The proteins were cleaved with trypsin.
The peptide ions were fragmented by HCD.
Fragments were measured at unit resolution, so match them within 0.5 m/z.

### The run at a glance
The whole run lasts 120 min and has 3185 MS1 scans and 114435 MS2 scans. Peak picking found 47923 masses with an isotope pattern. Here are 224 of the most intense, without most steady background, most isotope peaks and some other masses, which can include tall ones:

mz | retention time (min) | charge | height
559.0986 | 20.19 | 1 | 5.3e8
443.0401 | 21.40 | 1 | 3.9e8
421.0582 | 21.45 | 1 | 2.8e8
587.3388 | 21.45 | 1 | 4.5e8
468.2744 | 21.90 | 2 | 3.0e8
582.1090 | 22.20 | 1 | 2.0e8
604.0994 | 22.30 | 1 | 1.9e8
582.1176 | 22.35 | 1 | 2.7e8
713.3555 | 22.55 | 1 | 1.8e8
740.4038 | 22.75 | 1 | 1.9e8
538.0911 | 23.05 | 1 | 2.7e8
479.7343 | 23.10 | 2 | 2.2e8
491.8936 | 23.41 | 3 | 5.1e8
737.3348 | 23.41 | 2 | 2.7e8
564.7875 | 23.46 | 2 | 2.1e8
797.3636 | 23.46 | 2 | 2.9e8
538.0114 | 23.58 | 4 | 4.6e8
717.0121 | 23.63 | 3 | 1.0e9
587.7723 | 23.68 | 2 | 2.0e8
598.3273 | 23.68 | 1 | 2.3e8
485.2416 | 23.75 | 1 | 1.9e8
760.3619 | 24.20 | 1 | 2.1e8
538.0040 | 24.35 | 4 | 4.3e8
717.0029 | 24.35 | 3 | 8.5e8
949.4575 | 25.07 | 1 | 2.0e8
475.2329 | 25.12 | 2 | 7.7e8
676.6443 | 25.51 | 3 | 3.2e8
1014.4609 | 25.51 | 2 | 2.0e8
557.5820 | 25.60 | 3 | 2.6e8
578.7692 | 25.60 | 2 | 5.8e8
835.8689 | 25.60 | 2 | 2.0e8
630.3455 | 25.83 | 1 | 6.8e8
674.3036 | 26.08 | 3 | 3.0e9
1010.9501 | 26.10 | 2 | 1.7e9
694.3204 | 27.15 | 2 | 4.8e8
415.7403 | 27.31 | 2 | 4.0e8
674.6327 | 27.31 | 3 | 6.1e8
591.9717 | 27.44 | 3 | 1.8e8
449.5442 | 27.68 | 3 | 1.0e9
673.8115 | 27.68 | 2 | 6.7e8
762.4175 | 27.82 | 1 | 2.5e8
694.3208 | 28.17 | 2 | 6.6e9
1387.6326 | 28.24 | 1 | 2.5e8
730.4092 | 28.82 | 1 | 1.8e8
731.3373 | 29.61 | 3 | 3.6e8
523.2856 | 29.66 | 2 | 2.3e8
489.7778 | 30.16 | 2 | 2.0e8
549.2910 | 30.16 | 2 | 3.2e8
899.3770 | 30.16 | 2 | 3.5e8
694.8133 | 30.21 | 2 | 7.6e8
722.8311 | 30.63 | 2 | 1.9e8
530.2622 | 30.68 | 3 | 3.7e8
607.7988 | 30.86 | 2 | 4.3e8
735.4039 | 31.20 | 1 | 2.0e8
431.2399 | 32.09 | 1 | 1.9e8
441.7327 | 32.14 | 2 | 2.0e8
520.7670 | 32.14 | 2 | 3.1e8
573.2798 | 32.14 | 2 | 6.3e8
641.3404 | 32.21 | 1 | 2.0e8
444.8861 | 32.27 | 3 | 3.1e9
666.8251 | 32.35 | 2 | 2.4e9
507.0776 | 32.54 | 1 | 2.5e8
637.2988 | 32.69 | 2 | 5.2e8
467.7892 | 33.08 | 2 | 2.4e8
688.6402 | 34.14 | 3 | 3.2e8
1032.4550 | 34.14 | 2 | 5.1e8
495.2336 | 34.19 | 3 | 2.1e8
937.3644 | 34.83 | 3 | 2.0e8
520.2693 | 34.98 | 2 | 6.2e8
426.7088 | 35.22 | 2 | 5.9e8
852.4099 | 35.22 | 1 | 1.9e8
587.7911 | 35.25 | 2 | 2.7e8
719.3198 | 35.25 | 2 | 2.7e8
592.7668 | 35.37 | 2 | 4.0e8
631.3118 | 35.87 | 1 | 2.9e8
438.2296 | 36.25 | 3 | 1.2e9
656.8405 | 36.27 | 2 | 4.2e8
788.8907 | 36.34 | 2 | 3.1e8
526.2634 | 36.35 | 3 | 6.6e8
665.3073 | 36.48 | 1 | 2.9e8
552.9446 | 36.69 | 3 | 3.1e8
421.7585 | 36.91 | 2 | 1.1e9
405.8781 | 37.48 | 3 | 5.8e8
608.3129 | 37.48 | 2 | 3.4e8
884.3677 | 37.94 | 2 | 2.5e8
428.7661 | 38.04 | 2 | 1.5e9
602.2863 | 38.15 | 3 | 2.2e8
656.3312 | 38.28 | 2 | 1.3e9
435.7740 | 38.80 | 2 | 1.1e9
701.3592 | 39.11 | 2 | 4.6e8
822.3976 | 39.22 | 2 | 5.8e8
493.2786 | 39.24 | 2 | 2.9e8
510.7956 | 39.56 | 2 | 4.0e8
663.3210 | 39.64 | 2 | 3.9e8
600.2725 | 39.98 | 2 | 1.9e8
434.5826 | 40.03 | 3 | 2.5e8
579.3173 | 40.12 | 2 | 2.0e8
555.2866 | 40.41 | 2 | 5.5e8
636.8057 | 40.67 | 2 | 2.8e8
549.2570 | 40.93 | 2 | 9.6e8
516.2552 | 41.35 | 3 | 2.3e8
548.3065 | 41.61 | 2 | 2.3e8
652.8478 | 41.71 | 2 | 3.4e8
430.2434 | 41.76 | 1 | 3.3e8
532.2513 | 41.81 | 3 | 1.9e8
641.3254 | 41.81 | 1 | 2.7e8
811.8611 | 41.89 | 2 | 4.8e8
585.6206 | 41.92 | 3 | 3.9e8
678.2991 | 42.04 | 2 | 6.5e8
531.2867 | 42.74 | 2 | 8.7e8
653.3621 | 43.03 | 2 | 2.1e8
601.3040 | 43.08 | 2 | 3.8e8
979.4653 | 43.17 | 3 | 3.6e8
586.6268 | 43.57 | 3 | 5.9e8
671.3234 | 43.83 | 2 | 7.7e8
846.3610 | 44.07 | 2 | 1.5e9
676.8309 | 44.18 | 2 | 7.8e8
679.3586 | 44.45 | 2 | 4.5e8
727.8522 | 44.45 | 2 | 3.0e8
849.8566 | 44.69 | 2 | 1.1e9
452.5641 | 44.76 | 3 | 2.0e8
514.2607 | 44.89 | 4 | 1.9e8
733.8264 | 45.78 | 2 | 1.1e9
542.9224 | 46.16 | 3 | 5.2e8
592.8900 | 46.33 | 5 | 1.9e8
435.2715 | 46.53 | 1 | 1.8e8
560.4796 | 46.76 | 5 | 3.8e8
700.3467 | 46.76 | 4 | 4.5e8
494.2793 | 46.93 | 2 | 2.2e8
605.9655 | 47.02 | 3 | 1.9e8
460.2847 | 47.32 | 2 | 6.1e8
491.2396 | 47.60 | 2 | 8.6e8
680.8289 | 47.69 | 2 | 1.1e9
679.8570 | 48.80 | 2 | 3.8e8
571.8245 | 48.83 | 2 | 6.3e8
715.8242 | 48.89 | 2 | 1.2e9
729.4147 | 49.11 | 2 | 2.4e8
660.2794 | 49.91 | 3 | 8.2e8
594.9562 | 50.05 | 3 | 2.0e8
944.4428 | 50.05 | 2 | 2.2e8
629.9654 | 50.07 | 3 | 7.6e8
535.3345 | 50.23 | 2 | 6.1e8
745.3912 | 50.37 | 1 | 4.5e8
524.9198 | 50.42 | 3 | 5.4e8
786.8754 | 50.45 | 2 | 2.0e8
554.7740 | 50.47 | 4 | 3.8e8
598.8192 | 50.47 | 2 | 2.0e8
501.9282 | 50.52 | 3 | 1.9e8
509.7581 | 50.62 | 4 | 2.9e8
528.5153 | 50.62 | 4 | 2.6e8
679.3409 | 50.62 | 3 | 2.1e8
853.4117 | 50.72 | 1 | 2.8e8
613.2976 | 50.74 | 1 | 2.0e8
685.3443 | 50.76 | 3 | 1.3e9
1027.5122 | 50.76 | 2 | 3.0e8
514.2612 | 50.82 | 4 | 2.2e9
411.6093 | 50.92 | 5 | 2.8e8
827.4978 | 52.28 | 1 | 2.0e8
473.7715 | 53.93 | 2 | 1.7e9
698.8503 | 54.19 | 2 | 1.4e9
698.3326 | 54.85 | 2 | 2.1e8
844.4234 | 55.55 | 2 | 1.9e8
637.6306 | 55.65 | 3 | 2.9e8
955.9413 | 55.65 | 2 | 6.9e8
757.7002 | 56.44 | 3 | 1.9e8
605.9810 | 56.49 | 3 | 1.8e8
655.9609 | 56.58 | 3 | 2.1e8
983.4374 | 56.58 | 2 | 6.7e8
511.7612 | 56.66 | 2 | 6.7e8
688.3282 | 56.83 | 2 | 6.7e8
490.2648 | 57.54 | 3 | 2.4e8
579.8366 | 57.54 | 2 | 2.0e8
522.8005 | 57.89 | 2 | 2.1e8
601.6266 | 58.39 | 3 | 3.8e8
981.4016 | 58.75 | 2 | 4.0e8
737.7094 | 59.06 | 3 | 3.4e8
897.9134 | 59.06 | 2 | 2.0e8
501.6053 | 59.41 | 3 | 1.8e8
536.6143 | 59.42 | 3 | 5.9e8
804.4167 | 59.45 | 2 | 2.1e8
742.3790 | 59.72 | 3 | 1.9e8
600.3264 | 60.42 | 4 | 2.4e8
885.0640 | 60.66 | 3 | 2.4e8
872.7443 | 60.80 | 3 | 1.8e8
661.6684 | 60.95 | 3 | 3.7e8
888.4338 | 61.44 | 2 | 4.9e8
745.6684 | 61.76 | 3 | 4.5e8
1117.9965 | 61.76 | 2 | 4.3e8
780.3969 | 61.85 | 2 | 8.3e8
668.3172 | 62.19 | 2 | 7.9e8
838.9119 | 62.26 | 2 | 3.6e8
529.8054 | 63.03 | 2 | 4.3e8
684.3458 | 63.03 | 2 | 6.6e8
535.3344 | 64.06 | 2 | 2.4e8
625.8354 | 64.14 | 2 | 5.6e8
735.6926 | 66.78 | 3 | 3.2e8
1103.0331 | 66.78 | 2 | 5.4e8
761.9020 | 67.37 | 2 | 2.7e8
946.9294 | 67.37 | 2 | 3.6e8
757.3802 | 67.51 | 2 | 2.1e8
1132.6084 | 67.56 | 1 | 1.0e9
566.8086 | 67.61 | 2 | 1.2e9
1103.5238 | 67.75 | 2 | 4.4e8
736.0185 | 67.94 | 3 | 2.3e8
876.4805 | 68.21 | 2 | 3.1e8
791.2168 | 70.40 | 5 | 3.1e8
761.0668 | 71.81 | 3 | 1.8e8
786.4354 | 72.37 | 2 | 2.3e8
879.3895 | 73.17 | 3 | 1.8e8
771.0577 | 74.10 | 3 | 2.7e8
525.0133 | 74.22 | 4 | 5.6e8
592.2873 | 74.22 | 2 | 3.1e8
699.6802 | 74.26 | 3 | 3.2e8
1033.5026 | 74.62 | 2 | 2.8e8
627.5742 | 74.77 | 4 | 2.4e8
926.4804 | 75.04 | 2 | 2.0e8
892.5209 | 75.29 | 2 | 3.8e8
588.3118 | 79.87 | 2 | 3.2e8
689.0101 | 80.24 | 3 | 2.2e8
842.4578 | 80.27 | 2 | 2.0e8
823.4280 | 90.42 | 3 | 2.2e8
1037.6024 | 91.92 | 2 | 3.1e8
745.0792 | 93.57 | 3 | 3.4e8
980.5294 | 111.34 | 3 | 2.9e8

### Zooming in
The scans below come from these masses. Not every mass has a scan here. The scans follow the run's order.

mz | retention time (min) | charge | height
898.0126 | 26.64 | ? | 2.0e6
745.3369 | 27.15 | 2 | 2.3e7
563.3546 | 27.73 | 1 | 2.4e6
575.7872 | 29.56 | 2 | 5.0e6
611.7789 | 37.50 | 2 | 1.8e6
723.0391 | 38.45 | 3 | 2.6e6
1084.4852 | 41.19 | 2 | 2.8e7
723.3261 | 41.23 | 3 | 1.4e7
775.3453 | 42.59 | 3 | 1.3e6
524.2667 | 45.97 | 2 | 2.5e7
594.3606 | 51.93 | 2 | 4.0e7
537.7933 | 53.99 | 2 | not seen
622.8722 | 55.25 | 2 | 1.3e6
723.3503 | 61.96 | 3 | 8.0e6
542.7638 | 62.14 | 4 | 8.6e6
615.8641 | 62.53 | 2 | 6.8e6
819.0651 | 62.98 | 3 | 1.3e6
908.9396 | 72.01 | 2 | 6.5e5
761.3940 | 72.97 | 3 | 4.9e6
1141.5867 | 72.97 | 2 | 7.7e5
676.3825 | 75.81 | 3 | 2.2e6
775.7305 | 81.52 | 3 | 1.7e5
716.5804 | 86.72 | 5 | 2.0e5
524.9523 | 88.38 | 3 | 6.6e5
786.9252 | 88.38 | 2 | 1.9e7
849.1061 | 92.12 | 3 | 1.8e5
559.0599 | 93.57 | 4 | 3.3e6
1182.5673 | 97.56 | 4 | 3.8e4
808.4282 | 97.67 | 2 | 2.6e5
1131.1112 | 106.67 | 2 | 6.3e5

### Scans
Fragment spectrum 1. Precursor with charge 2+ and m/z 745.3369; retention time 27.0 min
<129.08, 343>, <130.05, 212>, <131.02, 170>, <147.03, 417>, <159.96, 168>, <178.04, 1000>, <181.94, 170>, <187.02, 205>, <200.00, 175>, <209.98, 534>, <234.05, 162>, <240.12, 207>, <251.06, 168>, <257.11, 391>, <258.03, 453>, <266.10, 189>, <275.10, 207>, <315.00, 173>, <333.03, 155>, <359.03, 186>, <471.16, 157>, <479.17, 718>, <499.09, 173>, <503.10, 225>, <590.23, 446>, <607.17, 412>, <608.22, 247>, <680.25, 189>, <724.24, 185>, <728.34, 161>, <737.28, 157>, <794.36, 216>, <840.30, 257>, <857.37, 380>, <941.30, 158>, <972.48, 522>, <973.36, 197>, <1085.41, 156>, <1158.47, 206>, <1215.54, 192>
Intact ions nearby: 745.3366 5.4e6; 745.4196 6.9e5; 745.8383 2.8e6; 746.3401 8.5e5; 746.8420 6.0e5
Peptide: [Carbamyl]-SSGGGEDIHQGFQK
Estimated confidence: high, 85%
Alternatives: none of these - very low, 15%
Annotated peaks:
mz,ion
129.08,y1-H2O
131.02,b1
147.03,y1
200.00,b2-H2O
257.11,y2-H2O or b3-H2O
275.10,y2 or b3
315.00,b4-NH3
479.17,y4
590.23,y5-NH3
607.17,y5
680.25,y13^2
737.28,precursor-NH3^2
840.30,y7-NH3
857.37,y7
972.48,y8
973.36,y8 isotope
1158.47,y10
1215.54,y11

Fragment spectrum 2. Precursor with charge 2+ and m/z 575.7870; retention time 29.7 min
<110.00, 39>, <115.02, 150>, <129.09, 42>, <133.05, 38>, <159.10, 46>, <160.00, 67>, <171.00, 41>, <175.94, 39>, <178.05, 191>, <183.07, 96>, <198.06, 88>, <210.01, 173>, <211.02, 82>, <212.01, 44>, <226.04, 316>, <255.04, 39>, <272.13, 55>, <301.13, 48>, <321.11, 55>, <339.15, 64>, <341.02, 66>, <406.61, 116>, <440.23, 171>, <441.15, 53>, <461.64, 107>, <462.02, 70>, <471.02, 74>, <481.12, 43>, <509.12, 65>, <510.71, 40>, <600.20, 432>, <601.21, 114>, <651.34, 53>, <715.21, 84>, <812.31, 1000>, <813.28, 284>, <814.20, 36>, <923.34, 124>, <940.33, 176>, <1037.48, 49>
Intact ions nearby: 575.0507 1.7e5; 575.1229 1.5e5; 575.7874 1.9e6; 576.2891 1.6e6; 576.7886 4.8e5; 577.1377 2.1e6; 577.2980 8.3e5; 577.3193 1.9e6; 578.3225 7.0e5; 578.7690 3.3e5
Peptide: LPQPDC[Carbamidomethyl]PAPR
Estimated confidence: very high, 99%
Alternatives: none close
Annotated peaks:
mz,ion
183.07,a2
255.04,y2-NH3
272.13,y2
321.11,b3-H2O
339.15,b3
406.61,y7^2
440.23,y4
441.15,y4 isotope
461.64,y8-H2O^2
600.20,y5
601.21,y5 isotope
715.21,y6
812.31,y7
813.28,y7 isotope
923.34,y8-NH3
940.33,y8
1037.48,y9

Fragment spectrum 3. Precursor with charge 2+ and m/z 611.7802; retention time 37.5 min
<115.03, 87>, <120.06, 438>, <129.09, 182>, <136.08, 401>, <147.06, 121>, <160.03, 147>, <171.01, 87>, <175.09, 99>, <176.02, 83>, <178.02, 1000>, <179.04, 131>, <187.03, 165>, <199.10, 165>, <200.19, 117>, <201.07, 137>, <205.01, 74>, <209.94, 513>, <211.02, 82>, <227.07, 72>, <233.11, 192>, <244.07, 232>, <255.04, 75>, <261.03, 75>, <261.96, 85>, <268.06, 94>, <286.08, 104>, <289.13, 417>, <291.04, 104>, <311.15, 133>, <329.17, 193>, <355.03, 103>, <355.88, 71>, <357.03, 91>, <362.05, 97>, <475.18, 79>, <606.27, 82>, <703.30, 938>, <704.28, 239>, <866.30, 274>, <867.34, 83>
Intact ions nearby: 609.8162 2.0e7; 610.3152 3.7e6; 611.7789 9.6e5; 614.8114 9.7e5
Peptide: ADGLYPMADNR
Estimated confidence: very high, 99%
Alternatives: none close
Annotated peaks:
mz,ion
136.08,imm. Y
175.09,y1
187.03,b2
227.07,b3-NH3
244.07,b3
289.13,y2
329.17,a4
357.03,b4
475.18,y4
606.27,y5
703.30,y6
704.28,y6 isotope
866.30,y7
867.34,y7 isotope

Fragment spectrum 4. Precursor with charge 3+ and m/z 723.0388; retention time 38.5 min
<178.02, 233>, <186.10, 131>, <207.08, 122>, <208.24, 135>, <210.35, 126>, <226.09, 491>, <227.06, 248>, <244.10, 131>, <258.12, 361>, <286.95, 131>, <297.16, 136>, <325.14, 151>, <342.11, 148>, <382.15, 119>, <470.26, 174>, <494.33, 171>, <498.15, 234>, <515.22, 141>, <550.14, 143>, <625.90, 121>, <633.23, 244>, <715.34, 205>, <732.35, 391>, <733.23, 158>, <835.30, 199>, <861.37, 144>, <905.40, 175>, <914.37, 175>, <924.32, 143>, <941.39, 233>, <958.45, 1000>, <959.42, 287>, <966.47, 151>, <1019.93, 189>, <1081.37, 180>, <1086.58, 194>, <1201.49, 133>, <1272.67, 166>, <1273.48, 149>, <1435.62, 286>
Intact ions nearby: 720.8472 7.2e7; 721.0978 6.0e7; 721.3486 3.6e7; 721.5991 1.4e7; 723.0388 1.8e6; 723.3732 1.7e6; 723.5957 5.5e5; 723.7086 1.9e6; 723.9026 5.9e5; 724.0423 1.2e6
Peptide: KNVGVSFYADKPEVTQEQK
Estimated confidence: very high, 99%
Alternatives: none close
Annotated peaks:
mz,ion
226.09,b2-NH3
258.12,y2-NH3
325.14,b3-NH3
342.11,b3
382.15,b4-NH3
470.26,a5
498.15,b5
515.22,y4-NH3
633.23,y5
715.34,b7-NH3 or y6-NH3
732.35,y6 or b7
835.30,y14^2
861.37,y7
941.39,y8-NH3
958.45,y8
959.42,y8 isotope
966.47,b9
1019.93,y18^2
1081.37,b10
1086.58,y9
1201.49,y10
1272.67,y11
1273.48,y11 isotope
1435.62,y12 or b13

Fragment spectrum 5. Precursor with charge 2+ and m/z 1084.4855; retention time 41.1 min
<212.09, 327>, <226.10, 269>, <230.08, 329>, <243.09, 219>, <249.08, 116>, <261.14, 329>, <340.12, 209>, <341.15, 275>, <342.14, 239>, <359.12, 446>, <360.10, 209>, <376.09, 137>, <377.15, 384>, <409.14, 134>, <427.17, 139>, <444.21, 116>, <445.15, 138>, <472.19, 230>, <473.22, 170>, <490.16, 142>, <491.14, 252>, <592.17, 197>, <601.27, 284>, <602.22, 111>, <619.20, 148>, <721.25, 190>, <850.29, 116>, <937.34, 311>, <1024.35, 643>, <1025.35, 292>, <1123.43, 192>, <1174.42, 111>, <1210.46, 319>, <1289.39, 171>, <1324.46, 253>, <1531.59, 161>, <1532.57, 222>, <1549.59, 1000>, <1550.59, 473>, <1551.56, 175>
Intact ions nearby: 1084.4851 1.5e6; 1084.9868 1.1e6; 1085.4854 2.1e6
Peptide: QTFLEPQNSVSSEETDDNK
Estimated confidence: very high, 99%
Alternatives: none close
Annotated peaks:
mz,ion
212.09,b2-H2O
230.08,b2
243.09,y2-H2O
261.14,y2
359.12,b3-H2O
376.09,y3
377.15,b3
472.19,b4-H2O
490.16,b4
491.14,y4
592.17,y5
601.27,b5-H2O
619.20,b5
721.25,y6
850.29,y7
937.34,y8
1024.35,y9
1025.35,y9 isotope
1123.43,y10
1210.46,y11
1324.46,y12
1531.59,y14-H2O
1532.57,y14-NH3
1549.59,y14
1550.59,y14 isotope

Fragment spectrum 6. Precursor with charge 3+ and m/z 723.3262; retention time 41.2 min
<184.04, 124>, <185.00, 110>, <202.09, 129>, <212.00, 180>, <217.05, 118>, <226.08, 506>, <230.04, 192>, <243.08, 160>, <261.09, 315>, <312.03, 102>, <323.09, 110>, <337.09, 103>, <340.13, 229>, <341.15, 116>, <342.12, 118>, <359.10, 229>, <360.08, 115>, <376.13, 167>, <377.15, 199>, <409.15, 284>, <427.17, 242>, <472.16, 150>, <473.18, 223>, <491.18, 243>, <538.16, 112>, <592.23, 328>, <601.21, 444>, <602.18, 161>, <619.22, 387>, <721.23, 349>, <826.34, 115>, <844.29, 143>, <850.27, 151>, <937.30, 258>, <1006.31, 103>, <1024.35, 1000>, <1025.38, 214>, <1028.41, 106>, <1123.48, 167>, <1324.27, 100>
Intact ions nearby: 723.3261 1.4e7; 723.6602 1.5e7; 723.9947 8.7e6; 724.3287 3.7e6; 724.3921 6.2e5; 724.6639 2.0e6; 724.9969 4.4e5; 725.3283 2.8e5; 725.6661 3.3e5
The same neutral mass as scan 5, in a different charge state and at about the same time. Shared peaks include that scan's y3, y4, y5, y6, y7, y8, y9 and y10.
Peptide: QTFLEPQNSVSSEETDDNK
Estimated confidence: very high, 99%
Alternatives: none close
Annotated peaks:
mz,ion
202.09,a2
212.00,b2-H2O
230.04,b2
243.08,y2-H2O
261.09,y2
359.10,b3-H2O or y3-NH3
376.13,y3
377.15,b3
472.16,b4-H2O
473.18,b4-NH3 or y4-H2O
491.18,y4
592.23,y5
601.21,b5-H2O
619.22,b5
721.23,y6
826.34,b7-H2O
844.29,b7
850.27,y7
937.30,y8
1006.31,y9-H2O
1024.35,y9
1025.38,y9 isotope
1028.41,b9-NH3
1123.48,y10

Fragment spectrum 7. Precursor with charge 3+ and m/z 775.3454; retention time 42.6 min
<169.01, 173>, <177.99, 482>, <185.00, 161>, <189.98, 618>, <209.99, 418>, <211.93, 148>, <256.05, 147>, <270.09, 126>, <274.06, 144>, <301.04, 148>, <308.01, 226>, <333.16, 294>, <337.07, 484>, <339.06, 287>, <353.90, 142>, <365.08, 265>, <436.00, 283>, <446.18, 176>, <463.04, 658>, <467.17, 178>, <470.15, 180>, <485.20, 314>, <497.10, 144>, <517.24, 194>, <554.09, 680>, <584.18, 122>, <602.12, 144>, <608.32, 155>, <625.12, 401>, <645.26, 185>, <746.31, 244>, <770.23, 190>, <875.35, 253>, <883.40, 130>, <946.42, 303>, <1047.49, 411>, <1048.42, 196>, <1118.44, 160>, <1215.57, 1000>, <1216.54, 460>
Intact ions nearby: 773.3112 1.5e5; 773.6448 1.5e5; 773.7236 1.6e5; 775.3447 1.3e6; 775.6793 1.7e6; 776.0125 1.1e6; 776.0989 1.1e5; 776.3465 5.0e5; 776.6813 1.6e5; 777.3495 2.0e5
Peptide: [Acetyl]-M[Oxidation]M[Oxidation]C[Carbamidomethyl]GAPSATQPATAETQAIADK
Estimated confidence: very high, 99%
Alternatives: none close
Annotated peaks:
mz,ion
169.01,b2^2
189.98,b1
333.16,y3
337.07,b2
446.18,y4
497.10,b3
517.24,y5
554.09,b4
608.32,y12^2
625.12,b5
645.26,y6
746.31,y7
875.35,y8
946.42,y9
1047.49,y10
1048.42,y10 isotope
1118.44,y11
1215.57,y12
1216.54,y12 isotope

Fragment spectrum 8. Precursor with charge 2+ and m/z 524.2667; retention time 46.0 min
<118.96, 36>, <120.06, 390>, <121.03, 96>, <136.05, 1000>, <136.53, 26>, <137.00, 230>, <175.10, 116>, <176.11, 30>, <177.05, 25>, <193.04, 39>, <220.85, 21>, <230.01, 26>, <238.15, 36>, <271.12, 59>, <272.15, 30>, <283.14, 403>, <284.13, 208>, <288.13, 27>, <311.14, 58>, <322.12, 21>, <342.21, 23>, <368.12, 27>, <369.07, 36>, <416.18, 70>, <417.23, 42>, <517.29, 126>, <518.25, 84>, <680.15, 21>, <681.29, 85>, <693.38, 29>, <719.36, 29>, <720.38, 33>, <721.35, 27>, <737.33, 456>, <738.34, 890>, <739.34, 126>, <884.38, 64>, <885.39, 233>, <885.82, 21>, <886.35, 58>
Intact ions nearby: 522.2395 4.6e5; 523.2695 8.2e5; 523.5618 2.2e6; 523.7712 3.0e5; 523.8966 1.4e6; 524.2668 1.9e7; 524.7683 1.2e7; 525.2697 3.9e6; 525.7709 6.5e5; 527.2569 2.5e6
Peptide: YFGYTGALR
Estimated confidence: very high, 99%
Alternatives: none close
Annotated peaks:
mz,ion
120.06,imm. F
175.10,y1
271.12,y2-NH3
283.14,a2
288.13,y2
311.14,b2
342.21,y3-NH3
368.12,b3
369.07,y7^2
416.18,y4
517.29,y5
719.36,y7-H2O
720.38,y7-NH3
737.33,y7
884.38,y8

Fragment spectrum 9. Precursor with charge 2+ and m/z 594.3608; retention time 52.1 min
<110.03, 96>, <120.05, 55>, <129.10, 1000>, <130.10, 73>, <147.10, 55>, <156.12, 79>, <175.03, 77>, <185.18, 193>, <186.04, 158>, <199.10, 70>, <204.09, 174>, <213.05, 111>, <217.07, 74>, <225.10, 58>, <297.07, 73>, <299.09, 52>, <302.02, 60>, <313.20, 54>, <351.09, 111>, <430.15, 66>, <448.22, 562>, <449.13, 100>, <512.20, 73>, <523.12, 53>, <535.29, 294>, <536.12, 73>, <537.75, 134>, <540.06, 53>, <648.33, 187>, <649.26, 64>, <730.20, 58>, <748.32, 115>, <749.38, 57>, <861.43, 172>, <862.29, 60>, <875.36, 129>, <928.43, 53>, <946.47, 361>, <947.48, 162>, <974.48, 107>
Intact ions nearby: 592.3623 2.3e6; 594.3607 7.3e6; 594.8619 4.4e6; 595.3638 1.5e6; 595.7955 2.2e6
Peptide: IKANLLSPFGK
Estimated confidence: very high, 99%
Alternatives: none close
Annotated peaks:
mz,ion
120.05,imm. F
129.10,y1-H2O
147.10,y1
204.09,y2
225.10,b2-NH3
313.20,b3
351.09,y3
430.15,y4-H2O
448.22,y4
449.13,y4 isotope
535.29,y5
536.12,y5 isotope
537.75,y10^2
648.33,y6
649.26,y6 isotope
875.36,y8
928.43,y9-H2O
946.47,y9
947.48,y9 isotope

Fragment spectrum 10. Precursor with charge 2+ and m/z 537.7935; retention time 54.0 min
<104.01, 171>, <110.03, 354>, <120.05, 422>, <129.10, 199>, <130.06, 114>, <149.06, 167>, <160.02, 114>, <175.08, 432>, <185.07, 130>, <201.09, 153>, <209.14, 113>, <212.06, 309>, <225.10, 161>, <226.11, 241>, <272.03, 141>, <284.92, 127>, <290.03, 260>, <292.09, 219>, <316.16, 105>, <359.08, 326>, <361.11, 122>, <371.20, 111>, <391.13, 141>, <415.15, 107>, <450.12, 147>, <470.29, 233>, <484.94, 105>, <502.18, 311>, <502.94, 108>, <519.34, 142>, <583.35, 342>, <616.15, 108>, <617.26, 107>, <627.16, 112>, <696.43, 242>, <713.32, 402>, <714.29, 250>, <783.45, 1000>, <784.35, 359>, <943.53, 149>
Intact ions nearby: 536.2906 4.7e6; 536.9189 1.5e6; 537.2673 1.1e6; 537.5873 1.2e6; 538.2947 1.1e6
Peptide: MC[Carbamidomethyl]SLIVVPR
Estimated confidence: very high, 99%
Alternatives: none close
Annotated peaks:
mz,ion
175.08,y1
272.03,y2
292.09,b2
361.11,b3-H2O
371.20,y3
470.29,y4
583.35,y5
696.43,y6
783.45,y7
784.35,y7 isotope
943.53,y8

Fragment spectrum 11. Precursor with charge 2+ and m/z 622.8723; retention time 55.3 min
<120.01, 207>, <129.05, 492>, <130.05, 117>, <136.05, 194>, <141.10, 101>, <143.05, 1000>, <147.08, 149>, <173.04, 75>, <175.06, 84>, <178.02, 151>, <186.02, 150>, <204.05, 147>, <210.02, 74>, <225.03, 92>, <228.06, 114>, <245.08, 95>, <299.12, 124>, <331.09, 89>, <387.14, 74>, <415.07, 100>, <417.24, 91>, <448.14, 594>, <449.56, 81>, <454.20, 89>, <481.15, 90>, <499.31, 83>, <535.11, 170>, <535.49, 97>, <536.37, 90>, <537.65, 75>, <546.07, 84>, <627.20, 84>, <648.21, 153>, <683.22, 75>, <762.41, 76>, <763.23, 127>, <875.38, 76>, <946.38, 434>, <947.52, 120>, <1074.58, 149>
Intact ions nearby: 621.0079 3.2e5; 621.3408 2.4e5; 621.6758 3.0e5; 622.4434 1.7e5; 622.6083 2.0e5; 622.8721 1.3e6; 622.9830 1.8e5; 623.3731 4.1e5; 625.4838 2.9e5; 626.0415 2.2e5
Compared with scan 9, this peptide measures about 57.02 Da heavier. Recurring here: scan 9's y1, y2, y4, y5, y6, y8, y9 and y10^2.
Peptide: [Carbamidomethyl]-IKANLLSPFGK
Estimated confidence: moderate, 80%
Alternatives: none of these - very low, 20%
Annotated peaks:
mz,ion
120.01,imm. F
129.05,y1-H2O
143.05,a1
147.08,y1
186.02,y2-H2O
204.05,y2
299.12,b2
448.14,y4
535.11,y5
537.65,y10^2
648.21,y6
875.38,y8
946.38,y9
947.52,y9 isotope
1074.58,y10

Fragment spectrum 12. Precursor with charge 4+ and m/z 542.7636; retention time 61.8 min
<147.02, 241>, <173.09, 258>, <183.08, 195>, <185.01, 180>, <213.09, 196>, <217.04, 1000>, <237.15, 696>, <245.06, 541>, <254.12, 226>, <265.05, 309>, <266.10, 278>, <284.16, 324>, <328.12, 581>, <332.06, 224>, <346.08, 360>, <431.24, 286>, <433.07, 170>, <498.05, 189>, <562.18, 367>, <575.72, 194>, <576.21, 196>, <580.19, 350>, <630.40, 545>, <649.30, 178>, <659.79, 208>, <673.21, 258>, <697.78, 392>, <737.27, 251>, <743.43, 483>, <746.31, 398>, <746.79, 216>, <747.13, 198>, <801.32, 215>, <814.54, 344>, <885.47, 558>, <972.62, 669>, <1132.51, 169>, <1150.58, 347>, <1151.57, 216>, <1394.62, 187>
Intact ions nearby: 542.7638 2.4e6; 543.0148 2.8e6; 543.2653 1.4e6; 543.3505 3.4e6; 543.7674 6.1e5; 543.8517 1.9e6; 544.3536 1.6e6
Peptide: DETYAPPPFSEDKFIFHK
Estimated confidence: very high, 99%
Alternatives: none close
Annotated peaks:
mz,ion
147.02,y1
217.04,a2
245.06,b2
284.16,y2
328.12,b3-H2O
346.08,b3
431.24,y3
498.05,y12^3
562.18,b5-H2O
576.21,y9^2
580.19,b5
649.30,y10^2 or a6
697.78,y11^2
737.27,y12-H2O^2
746.31,y12^2
1150.58,y9
1151.57,y9 isotope
1394.62,y11

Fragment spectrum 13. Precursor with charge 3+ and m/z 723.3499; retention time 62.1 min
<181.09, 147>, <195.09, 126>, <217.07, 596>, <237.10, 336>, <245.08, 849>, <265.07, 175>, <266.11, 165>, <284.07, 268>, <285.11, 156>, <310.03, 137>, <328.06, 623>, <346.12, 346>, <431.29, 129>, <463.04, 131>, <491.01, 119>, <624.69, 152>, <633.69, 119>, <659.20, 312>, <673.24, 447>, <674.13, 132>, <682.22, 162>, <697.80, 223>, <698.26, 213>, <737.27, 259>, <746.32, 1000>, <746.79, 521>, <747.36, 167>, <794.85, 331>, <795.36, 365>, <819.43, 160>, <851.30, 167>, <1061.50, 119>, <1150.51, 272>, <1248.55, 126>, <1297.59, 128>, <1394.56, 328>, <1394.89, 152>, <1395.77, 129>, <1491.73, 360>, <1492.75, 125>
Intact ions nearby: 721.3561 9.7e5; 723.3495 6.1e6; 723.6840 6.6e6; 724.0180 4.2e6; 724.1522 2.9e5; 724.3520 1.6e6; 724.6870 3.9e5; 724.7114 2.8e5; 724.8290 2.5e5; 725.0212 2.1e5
The same neutral mass as scan 12, at another charge and at about the same time. Shared peaks include that scan's b2, b3, y2, y3, y9, y11, y11^2 and y12^2.
Peptide: DETYAPPPFSEDKFIFHK
Estimated confidence: very high, 99%
Alternatives: none close
Annotated peaks:
mz,ion
217.07,a2
245.08,b2
284.07,y2
328.06,b3-H2O
346.12,b3
431.29,y3
659.20,b6-H2O
673.24,y5-H2O
674.13,y5-H2O isotope
697.80,y11^2
737.27,y12-H2O^2
746.32,y12^2
795.36,y13^2
819.43,y6
1150.51,y9
1297.59,y10
1394.56,y11
1491.73,y12
1492.75,y12 isotope

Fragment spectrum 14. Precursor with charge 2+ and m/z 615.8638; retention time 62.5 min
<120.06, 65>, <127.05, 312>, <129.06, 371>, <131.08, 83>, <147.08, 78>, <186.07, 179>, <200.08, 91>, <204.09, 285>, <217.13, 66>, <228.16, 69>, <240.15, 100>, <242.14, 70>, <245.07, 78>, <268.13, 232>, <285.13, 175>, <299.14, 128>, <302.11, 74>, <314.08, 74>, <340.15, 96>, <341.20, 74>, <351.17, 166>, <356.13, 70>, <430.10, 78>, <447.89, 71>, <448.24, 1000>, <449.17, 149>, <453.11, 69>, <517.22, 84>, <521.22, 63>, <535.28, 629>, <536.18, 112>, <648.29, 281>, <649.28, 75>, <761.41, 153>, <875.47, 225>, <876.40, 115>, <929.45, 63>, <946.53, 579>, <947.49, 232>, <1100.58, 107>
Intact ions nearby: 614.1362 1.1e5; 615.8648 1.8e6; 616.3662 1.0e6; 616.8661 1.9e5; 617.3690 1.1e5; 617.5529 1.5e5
Against scan 9, the neutral mass is about 43.01 Da heavier. The peaks in common include that scan's y1, y2, y3, y4, y5, y6, y8 and y9. Shifted by that mass: that scan's b3 to 356.13.
Peptide: [Carbamyl]-IKANLLSPFGK
Estimated confidence: high, 85%
Alternatives: none of these - very low, 15%
Annotated peaks:
mz,ion
120.06,imm. F
129.06,a1
147.08,y1
186.07,y2-H2O
204.09,y2
268.13,b2-NH3
285.13,b2
351.17,y3
356.13,b3
448.24,y4
449.17,y4 isotope
453.11,b4-NH3
517.22,y5-H2O
535.28,y5
536.18,y5 isotope
648.29,y6
649.28,y6 isotope
761.41,y7
875.47,y8
876.40,y8 isotope
929.45,y9-NH3
946.53,y9
947.49,y9 isotope

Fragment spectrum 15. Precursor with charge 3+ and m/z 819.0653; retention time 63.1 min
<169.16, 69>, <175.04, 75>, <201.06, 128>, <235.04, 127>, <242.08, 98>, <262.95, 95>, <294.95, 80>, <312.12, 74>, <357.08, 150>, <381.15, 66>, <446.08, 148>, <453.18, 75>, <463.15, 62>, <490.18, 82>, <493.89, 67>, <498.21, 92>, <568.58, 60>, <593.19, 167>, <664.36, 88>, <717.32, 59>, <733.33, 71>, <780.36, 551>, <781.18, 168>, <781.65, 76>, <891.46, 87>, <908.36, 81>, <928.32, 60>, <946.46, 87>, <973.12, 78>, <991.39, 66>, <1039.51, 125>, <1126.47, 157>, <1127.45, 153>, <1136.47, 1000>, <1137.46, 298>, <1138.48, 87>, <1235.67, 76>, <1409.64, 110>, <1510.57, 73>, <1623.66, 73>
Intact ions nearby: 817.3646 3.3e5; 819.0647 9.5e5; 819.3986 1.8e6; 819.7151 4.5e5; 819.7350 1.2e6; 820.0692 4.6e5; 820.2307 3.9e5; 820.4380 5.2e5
Peptide: FDTGSGPAVLTSSVPMQPGQWHR
Estimated confidence: very high, 99%
Alternatives: none close
Annotated peaks:
mz,ion
175.04,y1
235.04,a2
262.95,b2
312.12,y2
490.18,b5-H2O
498.21,y3
733.33,b8
780.36,y6
781.18,y6 isotope
891.46,y7-NH3
908.36,y7
946.46,y17^2
1039.51,y8
1136.47,y9
1137.46,y9 isotope
1235.67,y10
1409.64,y12
1510.57,y13
1623.66,y14

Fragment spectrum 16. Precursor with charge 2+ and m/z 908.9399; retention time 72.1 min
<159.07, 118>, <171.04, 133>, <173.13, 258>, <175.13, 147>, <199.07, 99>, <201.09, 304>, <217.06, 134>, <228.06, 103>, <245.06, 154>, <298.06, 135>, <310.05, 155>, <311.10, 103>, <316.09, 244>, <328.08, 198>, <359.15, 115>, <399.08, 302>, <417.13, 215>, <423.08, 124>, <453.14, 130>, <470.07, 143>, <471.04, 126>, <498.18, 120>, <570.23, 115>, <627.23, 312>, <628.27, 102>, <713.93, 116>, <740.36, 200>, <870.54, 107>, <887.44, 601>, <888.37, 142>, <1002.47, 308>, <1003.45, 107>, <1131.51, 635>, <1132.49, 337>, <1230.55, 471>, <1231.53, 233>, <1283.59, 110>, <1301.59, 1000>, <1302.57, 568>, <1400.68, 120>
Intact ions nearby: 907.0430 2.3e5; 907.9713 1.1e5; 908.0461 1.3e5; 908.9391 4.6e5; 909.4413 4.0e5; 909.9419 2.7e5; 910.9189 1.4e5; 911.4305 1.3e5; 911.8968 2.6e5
Peptide: AEDTVAVEDFLGQN[Ammonia-loss]GLR
Estimated confidence: very low, 35%
Alternatives: AEDTVAVEDFLGQ[Ammonia-loss]NGLR - very low, 25%; none of these - low, 40%
The peaks do not settle the modification site.
Annotated peaks, assuming the first:
mz,ion
173.13,a2
175.13,y1
201.09,b2
298.06,b3-H2O
316.09,b3
328.08,y3-NH3
399.08,b4-H2O
417.13,b4
498.18,b5-H2O
570.23,y5
627.23,y6
628.27,y6 isotope
740.36,y7
887.44,y8
888.37,y8 isotope
1002.47,y9
1003.45,y9 isotope
1131.51,y10
1132.49,y10 isotope
1230.55,y11
1231.53,y11 isotope
1283.59,y12-H2O
1301.59,y12
1302.57,y12 isotope
1400.68,y13

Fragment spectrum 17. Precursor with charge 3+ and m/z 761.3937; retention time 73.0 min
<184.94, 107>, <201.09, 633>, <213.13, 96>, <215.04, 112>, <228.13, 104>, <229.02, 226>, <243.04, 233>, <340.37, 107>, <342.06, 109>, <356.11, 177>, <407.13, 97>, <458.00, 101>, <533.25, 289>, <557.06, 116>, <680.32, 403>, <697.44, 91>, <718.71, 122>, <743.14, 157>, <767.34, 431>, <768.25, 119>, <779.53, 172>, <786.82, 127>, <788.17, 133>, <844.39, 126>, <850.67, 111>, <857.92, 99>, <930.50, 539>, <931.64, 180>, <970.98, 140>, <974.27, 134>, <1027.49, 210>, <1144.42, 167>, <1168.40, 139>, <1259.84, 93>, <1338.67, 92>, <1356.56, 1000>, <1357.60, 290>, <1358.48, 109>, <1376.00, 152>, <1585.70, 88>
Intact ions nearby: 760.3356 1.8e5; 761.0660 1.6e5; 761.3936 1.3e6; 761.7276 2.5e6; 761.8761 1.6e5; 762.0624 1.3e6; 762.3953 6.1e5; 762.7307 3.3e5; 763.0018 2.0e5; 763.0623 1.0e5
Peptide: DILDQITKPNDVYSFSLASR
Estimated confidence: high, 90%
Alternatives: none close
Annotated peaks:
mz,ion
201.09,a2
229.02,b2
342.06,b3
533.25,y5
680.32,y6
767.34,y7
768.25,y7 isotope
930.50,y8
931.64,y8 isotope
970.98,y17^2
1027.49,y18^2
1144.42,y10
1585.70,b14-NH3

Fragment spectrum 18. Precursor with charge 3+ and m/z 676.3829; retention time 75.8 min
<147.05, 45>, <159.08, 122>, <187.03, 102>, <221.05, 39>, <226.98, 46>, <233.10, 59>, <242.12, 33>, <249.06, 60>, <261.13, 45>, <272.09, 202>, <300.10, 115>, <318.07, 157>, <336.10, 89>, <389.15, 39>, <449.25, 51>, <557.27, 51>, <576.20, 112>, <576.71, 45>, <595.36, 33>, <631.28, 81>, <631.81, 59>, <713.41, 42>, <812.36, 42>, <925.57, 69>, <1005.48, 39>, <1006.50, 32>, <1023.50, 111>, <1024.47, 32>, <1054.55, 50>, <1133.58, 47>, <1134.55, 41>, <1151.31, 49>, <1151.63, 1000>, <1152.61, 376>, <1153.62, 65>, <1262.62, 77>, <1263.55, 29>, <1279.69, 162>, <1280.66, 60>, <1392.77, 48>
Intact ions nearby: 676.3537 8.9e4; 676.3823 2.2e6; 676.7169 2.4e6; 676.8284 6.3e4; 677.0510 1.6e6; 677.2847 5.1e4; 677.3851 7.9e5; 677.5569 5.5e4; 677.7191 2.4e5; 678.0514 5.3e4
Peptide: LWSTFLQPELVRPALEK
Estimated confidence: very high, 99%
Alternatives: none close
Annotated peaks:
mz,ion
147.05,y1
159.08,imm. W
272.09,a2
300.10,b2
318.07,b5^2
389.15,y3
557.27,y5
576.20,y10^2
631.28,y11-H2O^2
713.41,y6
812.36,y7
925.57,y8
1054.55,y9
1133.58,y10-H2O
1134.55,y10-H2O isotope
1151.63,y10
1152.61,y10 isotope
1262.62,y11-NH3
1263.55,y11-NH3 isotope
1279.69,y11
1280.66,y11 isotope
1392.77,y12

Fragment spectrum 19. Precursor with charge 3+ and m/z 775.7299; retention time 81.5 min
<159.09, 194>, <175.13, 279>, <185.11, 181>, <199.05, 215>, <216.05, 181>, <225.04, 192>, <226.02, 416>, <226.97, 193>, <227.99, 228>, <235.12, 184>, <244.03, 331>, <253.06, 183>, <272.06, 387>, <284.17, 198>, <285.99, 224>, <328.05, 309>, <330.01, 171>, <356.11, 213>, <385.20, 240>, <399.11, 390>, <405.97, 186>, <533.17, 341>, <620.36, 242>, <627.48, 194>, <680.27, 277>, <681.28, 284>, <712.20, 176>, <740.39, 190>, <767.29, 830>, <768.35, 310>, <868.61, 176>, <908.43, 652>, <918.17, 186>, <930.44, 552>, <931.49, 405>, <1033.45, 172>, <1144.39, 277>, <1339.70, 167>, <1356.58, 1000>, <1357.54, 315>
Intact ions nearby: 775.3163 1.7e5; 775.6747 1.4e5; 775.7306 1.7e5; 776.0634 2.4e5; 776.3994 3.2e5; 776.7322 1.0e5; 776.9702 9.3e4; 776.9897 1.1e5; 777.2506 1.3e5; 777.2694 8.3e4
Peptide: [Carbamyl]-DILDQITKPNDVYSFSLASR
Estimated confidence: low, 40%
Alternatives: none of these - low, 60%
Annotated peaks:
mz,ion
159.09,b1
175.13,y1
244.03,a2
272.06,b2
385.20,b3
533.17,y5
680.27,y6
767.29,y7
768.35,y7 isotope
930.44,y8
931.49,y8 isotope
1144.39,y10

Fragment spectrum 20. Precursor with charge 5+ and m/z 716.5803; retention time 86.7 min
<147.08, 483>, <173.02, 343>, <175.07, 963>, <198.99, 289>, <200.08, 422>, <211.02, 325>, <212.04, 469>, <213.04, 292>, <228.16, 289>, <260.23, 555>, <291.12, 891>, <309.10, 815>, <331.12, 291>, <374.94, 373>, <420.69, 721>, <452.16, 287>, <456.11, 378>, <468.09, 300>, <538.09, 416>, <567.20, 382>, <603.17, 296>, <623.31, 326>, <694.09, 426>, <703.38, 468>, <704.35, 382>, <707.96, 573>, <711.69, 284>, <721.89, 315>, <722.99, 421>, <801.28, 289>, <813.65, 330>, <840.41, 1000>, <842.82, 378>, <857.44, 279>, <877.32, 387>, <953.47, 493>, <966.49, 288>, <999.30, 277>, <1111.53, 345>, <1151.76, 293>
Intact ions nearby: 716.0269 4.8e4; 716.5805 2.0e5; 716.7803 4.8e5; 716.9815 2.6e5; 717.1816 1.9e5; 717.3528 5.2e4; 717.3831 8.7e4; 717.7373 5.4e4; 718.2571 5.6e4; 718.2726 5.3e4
Peptide: LPNLEALHQVEIELSEHALTTDTAIHTDNLLK
Estimated confidence: high, 90%
Alternatives: none close
Annotated peaks:
mz,ion
147.08,y1
211.02,b2
260.23,y2
420.69,y7^2
567.20,b5
623.31,b11^2
703.38,y6
721.89,y13^2
840.41,y7
953.47,y8
1111.53,y20^2

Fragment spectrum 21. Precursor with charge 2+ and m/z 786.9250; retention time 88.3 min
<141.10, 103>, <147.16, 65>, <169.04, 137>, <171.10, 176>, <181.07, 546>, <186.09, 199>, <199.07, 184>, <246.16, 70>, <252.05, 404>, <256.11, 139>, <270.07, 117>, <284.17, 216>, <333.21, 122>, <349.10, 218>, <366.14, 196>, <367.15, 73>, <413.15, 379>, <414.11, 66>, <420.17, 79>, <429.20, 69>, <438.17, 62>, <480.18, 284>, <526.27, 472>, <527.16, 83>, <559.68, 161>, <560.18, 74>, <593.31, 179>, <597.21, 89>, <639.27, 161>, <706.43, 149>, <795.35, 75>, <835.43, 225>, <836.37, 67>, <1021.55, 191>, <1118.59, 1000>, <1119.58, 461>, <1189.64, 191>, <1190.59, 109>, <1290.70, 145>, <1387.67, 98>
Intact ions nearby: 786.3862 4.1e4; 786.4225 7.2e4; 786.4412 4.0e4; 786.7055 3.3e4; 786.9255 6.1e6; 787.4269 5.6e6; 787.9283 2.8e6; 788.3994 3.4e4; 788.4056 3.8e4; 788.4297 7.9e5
Peptide: ANPTAPWELIFSVK
Estimated confidence: very high, 99%
Alternatives: none close
Annotated peaks:
mz,ion
147.16,y1
169.04,b2-NH3
186.09,b2
246.16,y2
333.21,y3
366.14,b4-H2O
438.17,b5-NH3
480.18,y4
559.68,y9^2
593.31,y5
706.43,y6
835.43,y7
836.37,y7 isotope
1021.55,y8
1118.59,y9
1119.58,y9 isotope
1189.64,y10
1190.59,y10 isotope
1290.70,y11
1387.67,y12

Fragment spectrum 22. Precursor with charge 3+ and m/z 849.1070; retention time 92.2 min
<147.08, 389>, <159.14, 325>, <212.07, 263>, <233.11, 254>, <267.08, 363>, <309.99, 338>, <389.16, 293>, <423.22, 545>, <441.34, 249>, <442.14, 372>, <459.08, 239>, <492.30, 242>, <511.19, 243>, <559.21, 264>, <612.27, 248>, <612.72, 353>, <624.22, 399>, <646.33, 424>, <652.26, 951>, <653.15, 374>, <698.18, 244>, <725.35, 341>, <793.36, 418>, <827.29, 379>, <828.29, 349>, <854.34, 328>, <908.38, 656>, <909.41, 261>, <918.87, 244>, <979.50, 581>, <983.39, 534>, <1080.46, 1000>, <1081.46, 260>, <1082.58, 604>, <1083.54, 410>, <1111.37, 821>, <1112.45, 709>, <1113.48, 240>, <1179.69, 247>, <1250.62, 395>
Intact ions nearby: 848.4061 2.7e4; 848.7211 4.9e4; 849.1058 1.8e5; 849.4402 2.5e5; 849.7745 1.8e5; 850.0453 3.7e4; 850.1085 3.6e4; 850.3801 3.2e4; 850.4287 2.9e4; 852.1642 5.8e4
Peptide: [Formyl]-QKPELTEEQLAAVTADFSGLLEK
Estimated confidence: high, 90%
Alternatives: none close
Annotated peaks:
mz,ion
147.08,y1
267.08,b2-H2O
389.16,y3
492.30,b8^2
511.19,b4
559.21,y5
612.72,b10^2
624.22,b5
646.33,y6
725.35,b6
793.36,y7
854.34,b7
908.38,y8
909.41,y8 isotope
979.50,y9
983.39,b8
1080.46,y10
1081.46,y10 isotope
1082.58,y20^2
1111.37,b9
1112.45,b9 isotope
1179.69,y11
1250.62,y12

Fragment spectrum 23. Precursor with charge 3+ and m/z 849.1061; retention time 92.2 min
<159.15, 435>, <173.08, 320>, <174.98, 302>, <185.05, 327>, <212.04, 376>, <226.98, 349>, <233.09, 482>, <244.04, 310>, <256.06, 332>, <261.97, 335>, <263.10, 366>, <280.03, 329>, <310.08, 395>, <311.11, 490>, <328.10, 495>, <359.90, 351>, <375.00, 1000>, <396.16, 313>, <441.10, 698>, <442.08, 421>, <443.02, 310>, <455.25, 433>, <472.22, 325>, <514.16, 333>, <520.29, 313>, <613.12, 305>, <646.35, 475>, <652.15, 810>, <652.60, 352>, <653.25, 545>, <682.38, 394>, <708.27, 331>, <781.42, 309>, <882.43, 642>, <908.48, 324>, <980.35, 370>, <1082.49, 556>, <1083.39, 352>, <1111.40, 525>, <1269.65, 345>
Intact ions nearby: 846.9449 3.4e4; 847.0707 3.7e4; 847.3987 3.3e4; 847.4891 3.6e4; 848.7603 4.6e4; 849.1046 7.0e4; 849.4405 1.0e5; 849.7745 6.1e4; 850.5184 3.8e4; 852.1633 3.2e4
Peptide: [Formyl]-QKPELTEEQLAAVTADFSGLLEK
Estimated confidence: very low, 35%
Alternatives: none of these - moderate, 65%
Annotated peaks:
mz,ion
256.06,b4^2
613.12,b10^2
646.35,y6
908.48,y8
1082.49,y20^2
1111.40,b9

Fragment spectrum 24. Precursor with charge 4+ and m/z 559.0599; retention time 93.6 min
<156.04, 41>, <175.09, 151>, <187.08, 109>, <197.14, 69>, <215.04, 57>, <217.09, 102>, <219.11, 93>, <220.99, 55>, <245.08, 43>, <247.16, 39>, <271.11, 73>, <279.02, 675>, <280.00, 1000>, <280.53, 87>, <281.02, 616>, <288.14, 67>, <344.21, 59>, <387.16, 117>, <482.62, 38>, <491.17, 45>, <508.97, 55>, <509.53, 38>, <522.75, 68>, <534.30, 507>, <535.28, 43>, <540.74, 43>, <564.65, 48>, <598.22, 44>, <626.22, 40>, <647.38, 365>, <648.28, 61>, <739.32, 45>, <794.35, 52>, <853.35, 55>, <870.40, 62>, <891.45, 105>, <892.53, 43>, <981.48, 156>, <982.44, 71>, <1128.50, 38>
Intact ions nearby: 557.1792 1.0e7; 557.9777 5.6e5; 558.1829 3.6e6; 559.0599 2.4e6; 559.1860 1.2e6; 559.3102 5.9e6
Peptide: LTFPLDYHLNQPFIFVLR
Estimated confidence: moderate, 75%
Alternatives: LTFPLDYHLNQPFLFVLR - very low, 10%
I/L variants: identical fragment masses.
Annotated peaks, assuming the first:
mz,ion
175.09,y1
187.08,a2
197.14,b2-H2O
215.04,b2
271.11,y2-NH3
288.14,y2
387.16,y3
534.30,y4
535.28,y4 isotope
647.38,y5
648.28,y5 isotope
891.45,y7
892.53,y7 isotope

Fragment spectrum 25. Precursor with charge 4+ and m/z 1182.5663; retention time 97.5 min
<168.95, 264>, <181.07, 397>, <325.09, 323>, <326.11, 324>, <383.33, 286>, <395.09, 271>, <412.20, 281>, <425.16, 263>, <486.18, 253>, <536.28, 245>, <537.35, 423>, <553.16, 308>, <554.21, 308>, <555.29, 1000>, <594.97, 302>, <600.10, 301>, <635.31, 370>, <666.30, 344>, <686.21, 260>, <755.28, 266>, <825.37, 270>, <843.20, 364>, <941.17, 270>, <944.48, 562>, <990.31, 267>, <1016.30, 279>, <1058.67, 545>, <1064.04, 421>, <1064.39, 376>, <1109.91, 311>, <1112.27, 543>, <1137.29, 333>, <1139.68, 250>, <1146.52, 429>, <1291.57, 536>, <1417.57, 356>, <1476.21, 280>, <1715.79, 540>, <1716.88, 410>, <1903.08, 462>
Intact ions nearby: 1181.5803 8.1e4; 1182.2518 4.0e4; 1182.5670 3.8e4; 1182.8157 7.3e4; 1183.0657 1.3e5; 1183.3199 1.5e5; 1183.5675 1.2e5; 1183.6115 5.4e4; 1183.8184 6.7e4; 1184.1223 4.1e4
Peptide: none found

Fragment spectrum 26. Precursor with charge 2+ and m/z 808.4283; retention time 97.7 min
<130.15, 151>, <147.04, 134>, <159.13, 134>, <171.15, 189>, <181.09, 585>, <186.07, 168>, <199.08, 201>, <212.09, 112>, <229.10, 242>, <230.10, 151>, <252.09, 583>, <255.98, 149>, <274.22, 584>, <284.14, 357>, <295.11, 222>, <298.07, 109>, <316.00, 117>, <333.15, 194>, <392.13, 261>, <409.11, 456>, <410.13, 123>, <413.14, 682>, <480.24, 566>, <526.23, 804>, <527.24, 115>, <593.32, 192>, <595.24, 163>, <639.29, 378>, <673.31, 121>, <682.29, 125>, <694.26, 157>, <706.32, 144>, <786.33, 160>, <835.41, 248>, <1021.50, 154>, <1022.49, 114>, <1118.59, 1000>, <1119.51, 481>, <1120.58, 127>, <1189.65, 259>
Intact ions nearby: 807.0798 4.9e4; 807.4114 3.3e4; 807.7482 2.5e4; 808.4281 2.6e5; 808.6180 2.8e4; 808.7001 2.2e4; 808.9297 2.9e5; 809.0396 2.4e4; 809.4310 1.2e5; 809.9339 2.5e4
Compared with scan 21, this peptide measures about 43.01 Da heavier. The peaks in common include that scan's y3, y4, y5, y6, y7, y8, y9 and y10. Shifted by that mass: scan 21's b2 to 229.10.
Peptide: [Carbamyl]-ANPTAPWELIFSVK
Estimated confidence: moderate, 65%
Alternatives: none of these - very low, 35%
Annotated peaks:
mz,ion
147.04,y1
159.13,imm. W
212.09,b2-NH3
229.10,b2
298.07,a3
333.15,y3
409.11,b4-H2O
480.24,y4
593.32,y5
595.24,b6
694.26,y12^2
706.32,y6
835.41,y7
1021.50,y8
1022.49,y8 isotope
1118.59,y9
1119.51,y9 isotope
1189.65,y10

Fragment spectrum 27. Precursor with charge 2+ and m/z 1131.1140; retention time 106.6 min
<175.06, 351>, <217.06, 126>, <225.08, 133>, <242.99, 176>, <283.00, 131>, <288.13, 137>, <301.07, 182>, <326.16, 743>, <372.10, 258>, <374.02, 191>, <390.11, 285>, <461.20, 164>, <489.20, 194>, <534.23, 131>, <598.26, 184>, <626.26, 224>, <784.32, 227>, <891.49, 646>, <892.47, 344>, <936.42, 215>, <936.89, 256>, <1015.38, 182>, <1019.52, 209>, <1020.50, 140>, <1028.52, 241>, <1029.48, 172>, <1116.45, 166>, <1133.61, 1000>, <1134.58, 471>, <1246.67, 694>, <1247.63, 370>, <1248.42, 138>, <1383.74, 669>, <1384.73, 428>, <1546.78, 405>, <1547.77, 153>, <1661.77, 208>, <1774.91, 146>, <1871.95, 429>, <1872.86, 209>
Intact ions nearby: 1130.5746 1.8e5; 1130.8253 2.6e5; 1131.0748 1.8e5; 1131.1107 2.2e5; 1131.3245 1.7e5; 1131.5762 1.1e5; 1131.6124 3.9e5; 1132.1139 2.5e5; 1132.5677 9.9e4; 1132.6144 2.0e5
Peptide: [Formyl]-LTFPLDYHLNQPFIFVLR
Estimated confidence: moderate, 65%
Alternatives: [Formyl]-LTFPLDYHLNQPFLFVLR - very low, 15%; none of these - very low, 20%
I/L variants: identical fragment masses.
Annotated peaks, assuming the first:
mz,ion
175.06,y1
225.08,b2-H2O
242.99,b2
288.13,y2
372.10,b3-H2O
390.11,b3
534.23,y4
891.49,y7
892.47,y7 isotope
936.89,y15^2
1015.38,b8
1019.52,y8
1020.50,y8 isotope
1133.61,y9
1134.58,y9 isotope
1246.67,y10
1247.63,y10 isotope
1383.74,y11
1384.73,y11 isotope
1546.78,y12
1547.77,y12 isotope
1661.77,y13
1774.91,y14
1871.95,y15
1872.86,y15 isotope

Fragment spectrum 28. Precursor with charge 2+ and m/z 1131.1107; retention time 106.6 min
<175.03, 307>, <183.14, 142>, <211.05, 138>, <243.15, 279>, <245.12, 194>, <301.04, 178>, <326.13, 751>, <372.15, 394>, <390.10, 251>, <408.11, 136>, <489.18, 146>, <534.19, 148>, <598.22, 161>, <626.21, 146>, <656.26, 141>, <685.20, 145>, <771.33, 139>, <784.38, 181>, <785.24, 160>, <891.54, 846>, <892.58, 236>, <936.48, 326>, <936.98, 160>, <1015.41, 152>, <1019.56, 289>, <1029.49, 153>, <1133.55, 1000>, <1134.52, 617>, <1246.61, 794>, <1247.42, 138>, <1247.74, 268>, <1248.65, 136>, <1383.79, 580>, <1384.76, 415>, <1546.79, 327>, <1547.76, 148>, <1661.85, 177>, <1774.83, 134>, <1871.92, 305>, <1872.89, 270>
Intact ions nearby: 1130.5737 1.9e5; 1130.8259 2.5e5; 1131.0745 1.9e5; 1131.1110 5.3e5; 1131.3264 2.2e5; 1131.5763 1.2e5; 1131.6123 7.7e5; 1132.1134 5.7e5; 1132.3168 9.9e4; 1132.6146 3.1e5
Peptide: [Formyl]-LTFPLDYHLNQPFIFVLR
Estimated confidence: low, 60%
Alternatives: [Formyl]-LTFPLDYHLNQPFLFVLR - very low, 15%; none of these - very low, 25%
I/L variants: identical fragment masses.
Annotated peaks, assuming the first:
mz,ion
175.03,y1
243.15,b2
372.15,b3-H2O
390.10,b3
534.19,y4
891.54,y7
892.58,y7 isotope
936.48,y15^2
1015.41,b8
1019.56,y8
1133.55,y9
1134.52,y9 isotope
1246.61,y10
1247.42,y10 isotope
1383.79,y11
1384.76,y11 isotope
1546.79,y12
1547.76,y12 isotope
1661.85,y13
1774.83,y14
1871.92,y15
1872.89,y15 isotope

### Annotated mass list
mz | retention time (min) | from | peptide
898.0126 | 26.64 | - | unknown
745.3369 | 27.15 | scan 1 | [Carbamyl]-SSGGGEDIHQGFQK
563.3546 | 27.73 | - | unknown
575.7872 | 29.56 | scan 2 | LPQPDC[Carbamidomethyl]PAPR
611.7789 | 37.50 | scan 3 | ADGLYPMADNR
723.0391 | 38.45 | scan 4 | KNVGVSFYADKPEVTQEQK
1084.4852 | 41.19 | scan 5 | QTFLEPQNSVSSEETDDNK
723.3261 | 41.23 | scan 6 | QTFLEPQNSVSSEETDDNK
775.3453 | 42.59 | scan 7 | [Acetyl]-M[Oxidation]M[Oxidation]C[Carbamidomethyl]GAPSATQPATAETQAIADK
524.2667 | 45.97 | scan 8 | YFGYTGALR
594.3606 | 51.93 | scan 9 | IKANLLSPFGK
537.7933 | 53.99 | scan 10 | MC[Carbamidomethyl]SLIVVPR
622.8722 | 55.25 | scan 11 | [Carbamidomethyl]-IKANLLSPFGK (uncertain)
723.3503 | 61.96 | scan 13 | DETYAPPPFSEDKFIFHK
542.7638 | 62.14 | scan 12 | DETYAPPPFSEDKFIFHK
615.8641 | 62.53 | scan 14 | [Carbamyl]-IKANLLSPFGK
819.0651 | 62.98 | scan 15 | FDTGSGPAVLTSSVPMQPGQWHR
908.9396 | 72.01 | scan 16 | AEDTVAVEDFLGQN[Ammonia-loss]GLR (only a guess)
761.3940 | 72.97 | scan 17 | DILDQITKPNDVYSFSLASR
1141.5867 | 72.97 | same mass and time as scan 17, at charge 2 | DILDQITKPNDVYSFSLASR
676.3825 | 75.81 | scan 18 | LWSTFLQPELVRPALEK
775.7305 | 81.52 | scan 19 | [Carbamyl]-DILDQITKPNDVYSFSLASR (only a guess)
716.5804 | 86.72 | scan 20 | LPNLEALHQVEIELSEHALTTDTAIHTDNLLK
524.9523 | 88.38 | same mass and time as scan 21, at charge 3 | ANPTAPWELIFSVK
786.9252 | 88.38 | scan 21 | ANPTAPWELIFSVK
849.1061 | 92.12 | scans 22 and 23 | [Formyl]-QKPELTEEQLAAVTADFSGLLEK
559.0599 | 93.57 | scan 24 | LTFPLDYHLNQPFIFVLR (I or L uncertain)
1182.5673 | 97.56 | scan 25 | unknown
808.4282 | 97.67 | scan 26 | [Carbamyl]-ANPTAPWELIFSVK (uncertain)
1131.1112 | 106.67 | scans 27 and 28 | [Formyl]-LTFPLDYHLNQPFIFVLR (uncertain)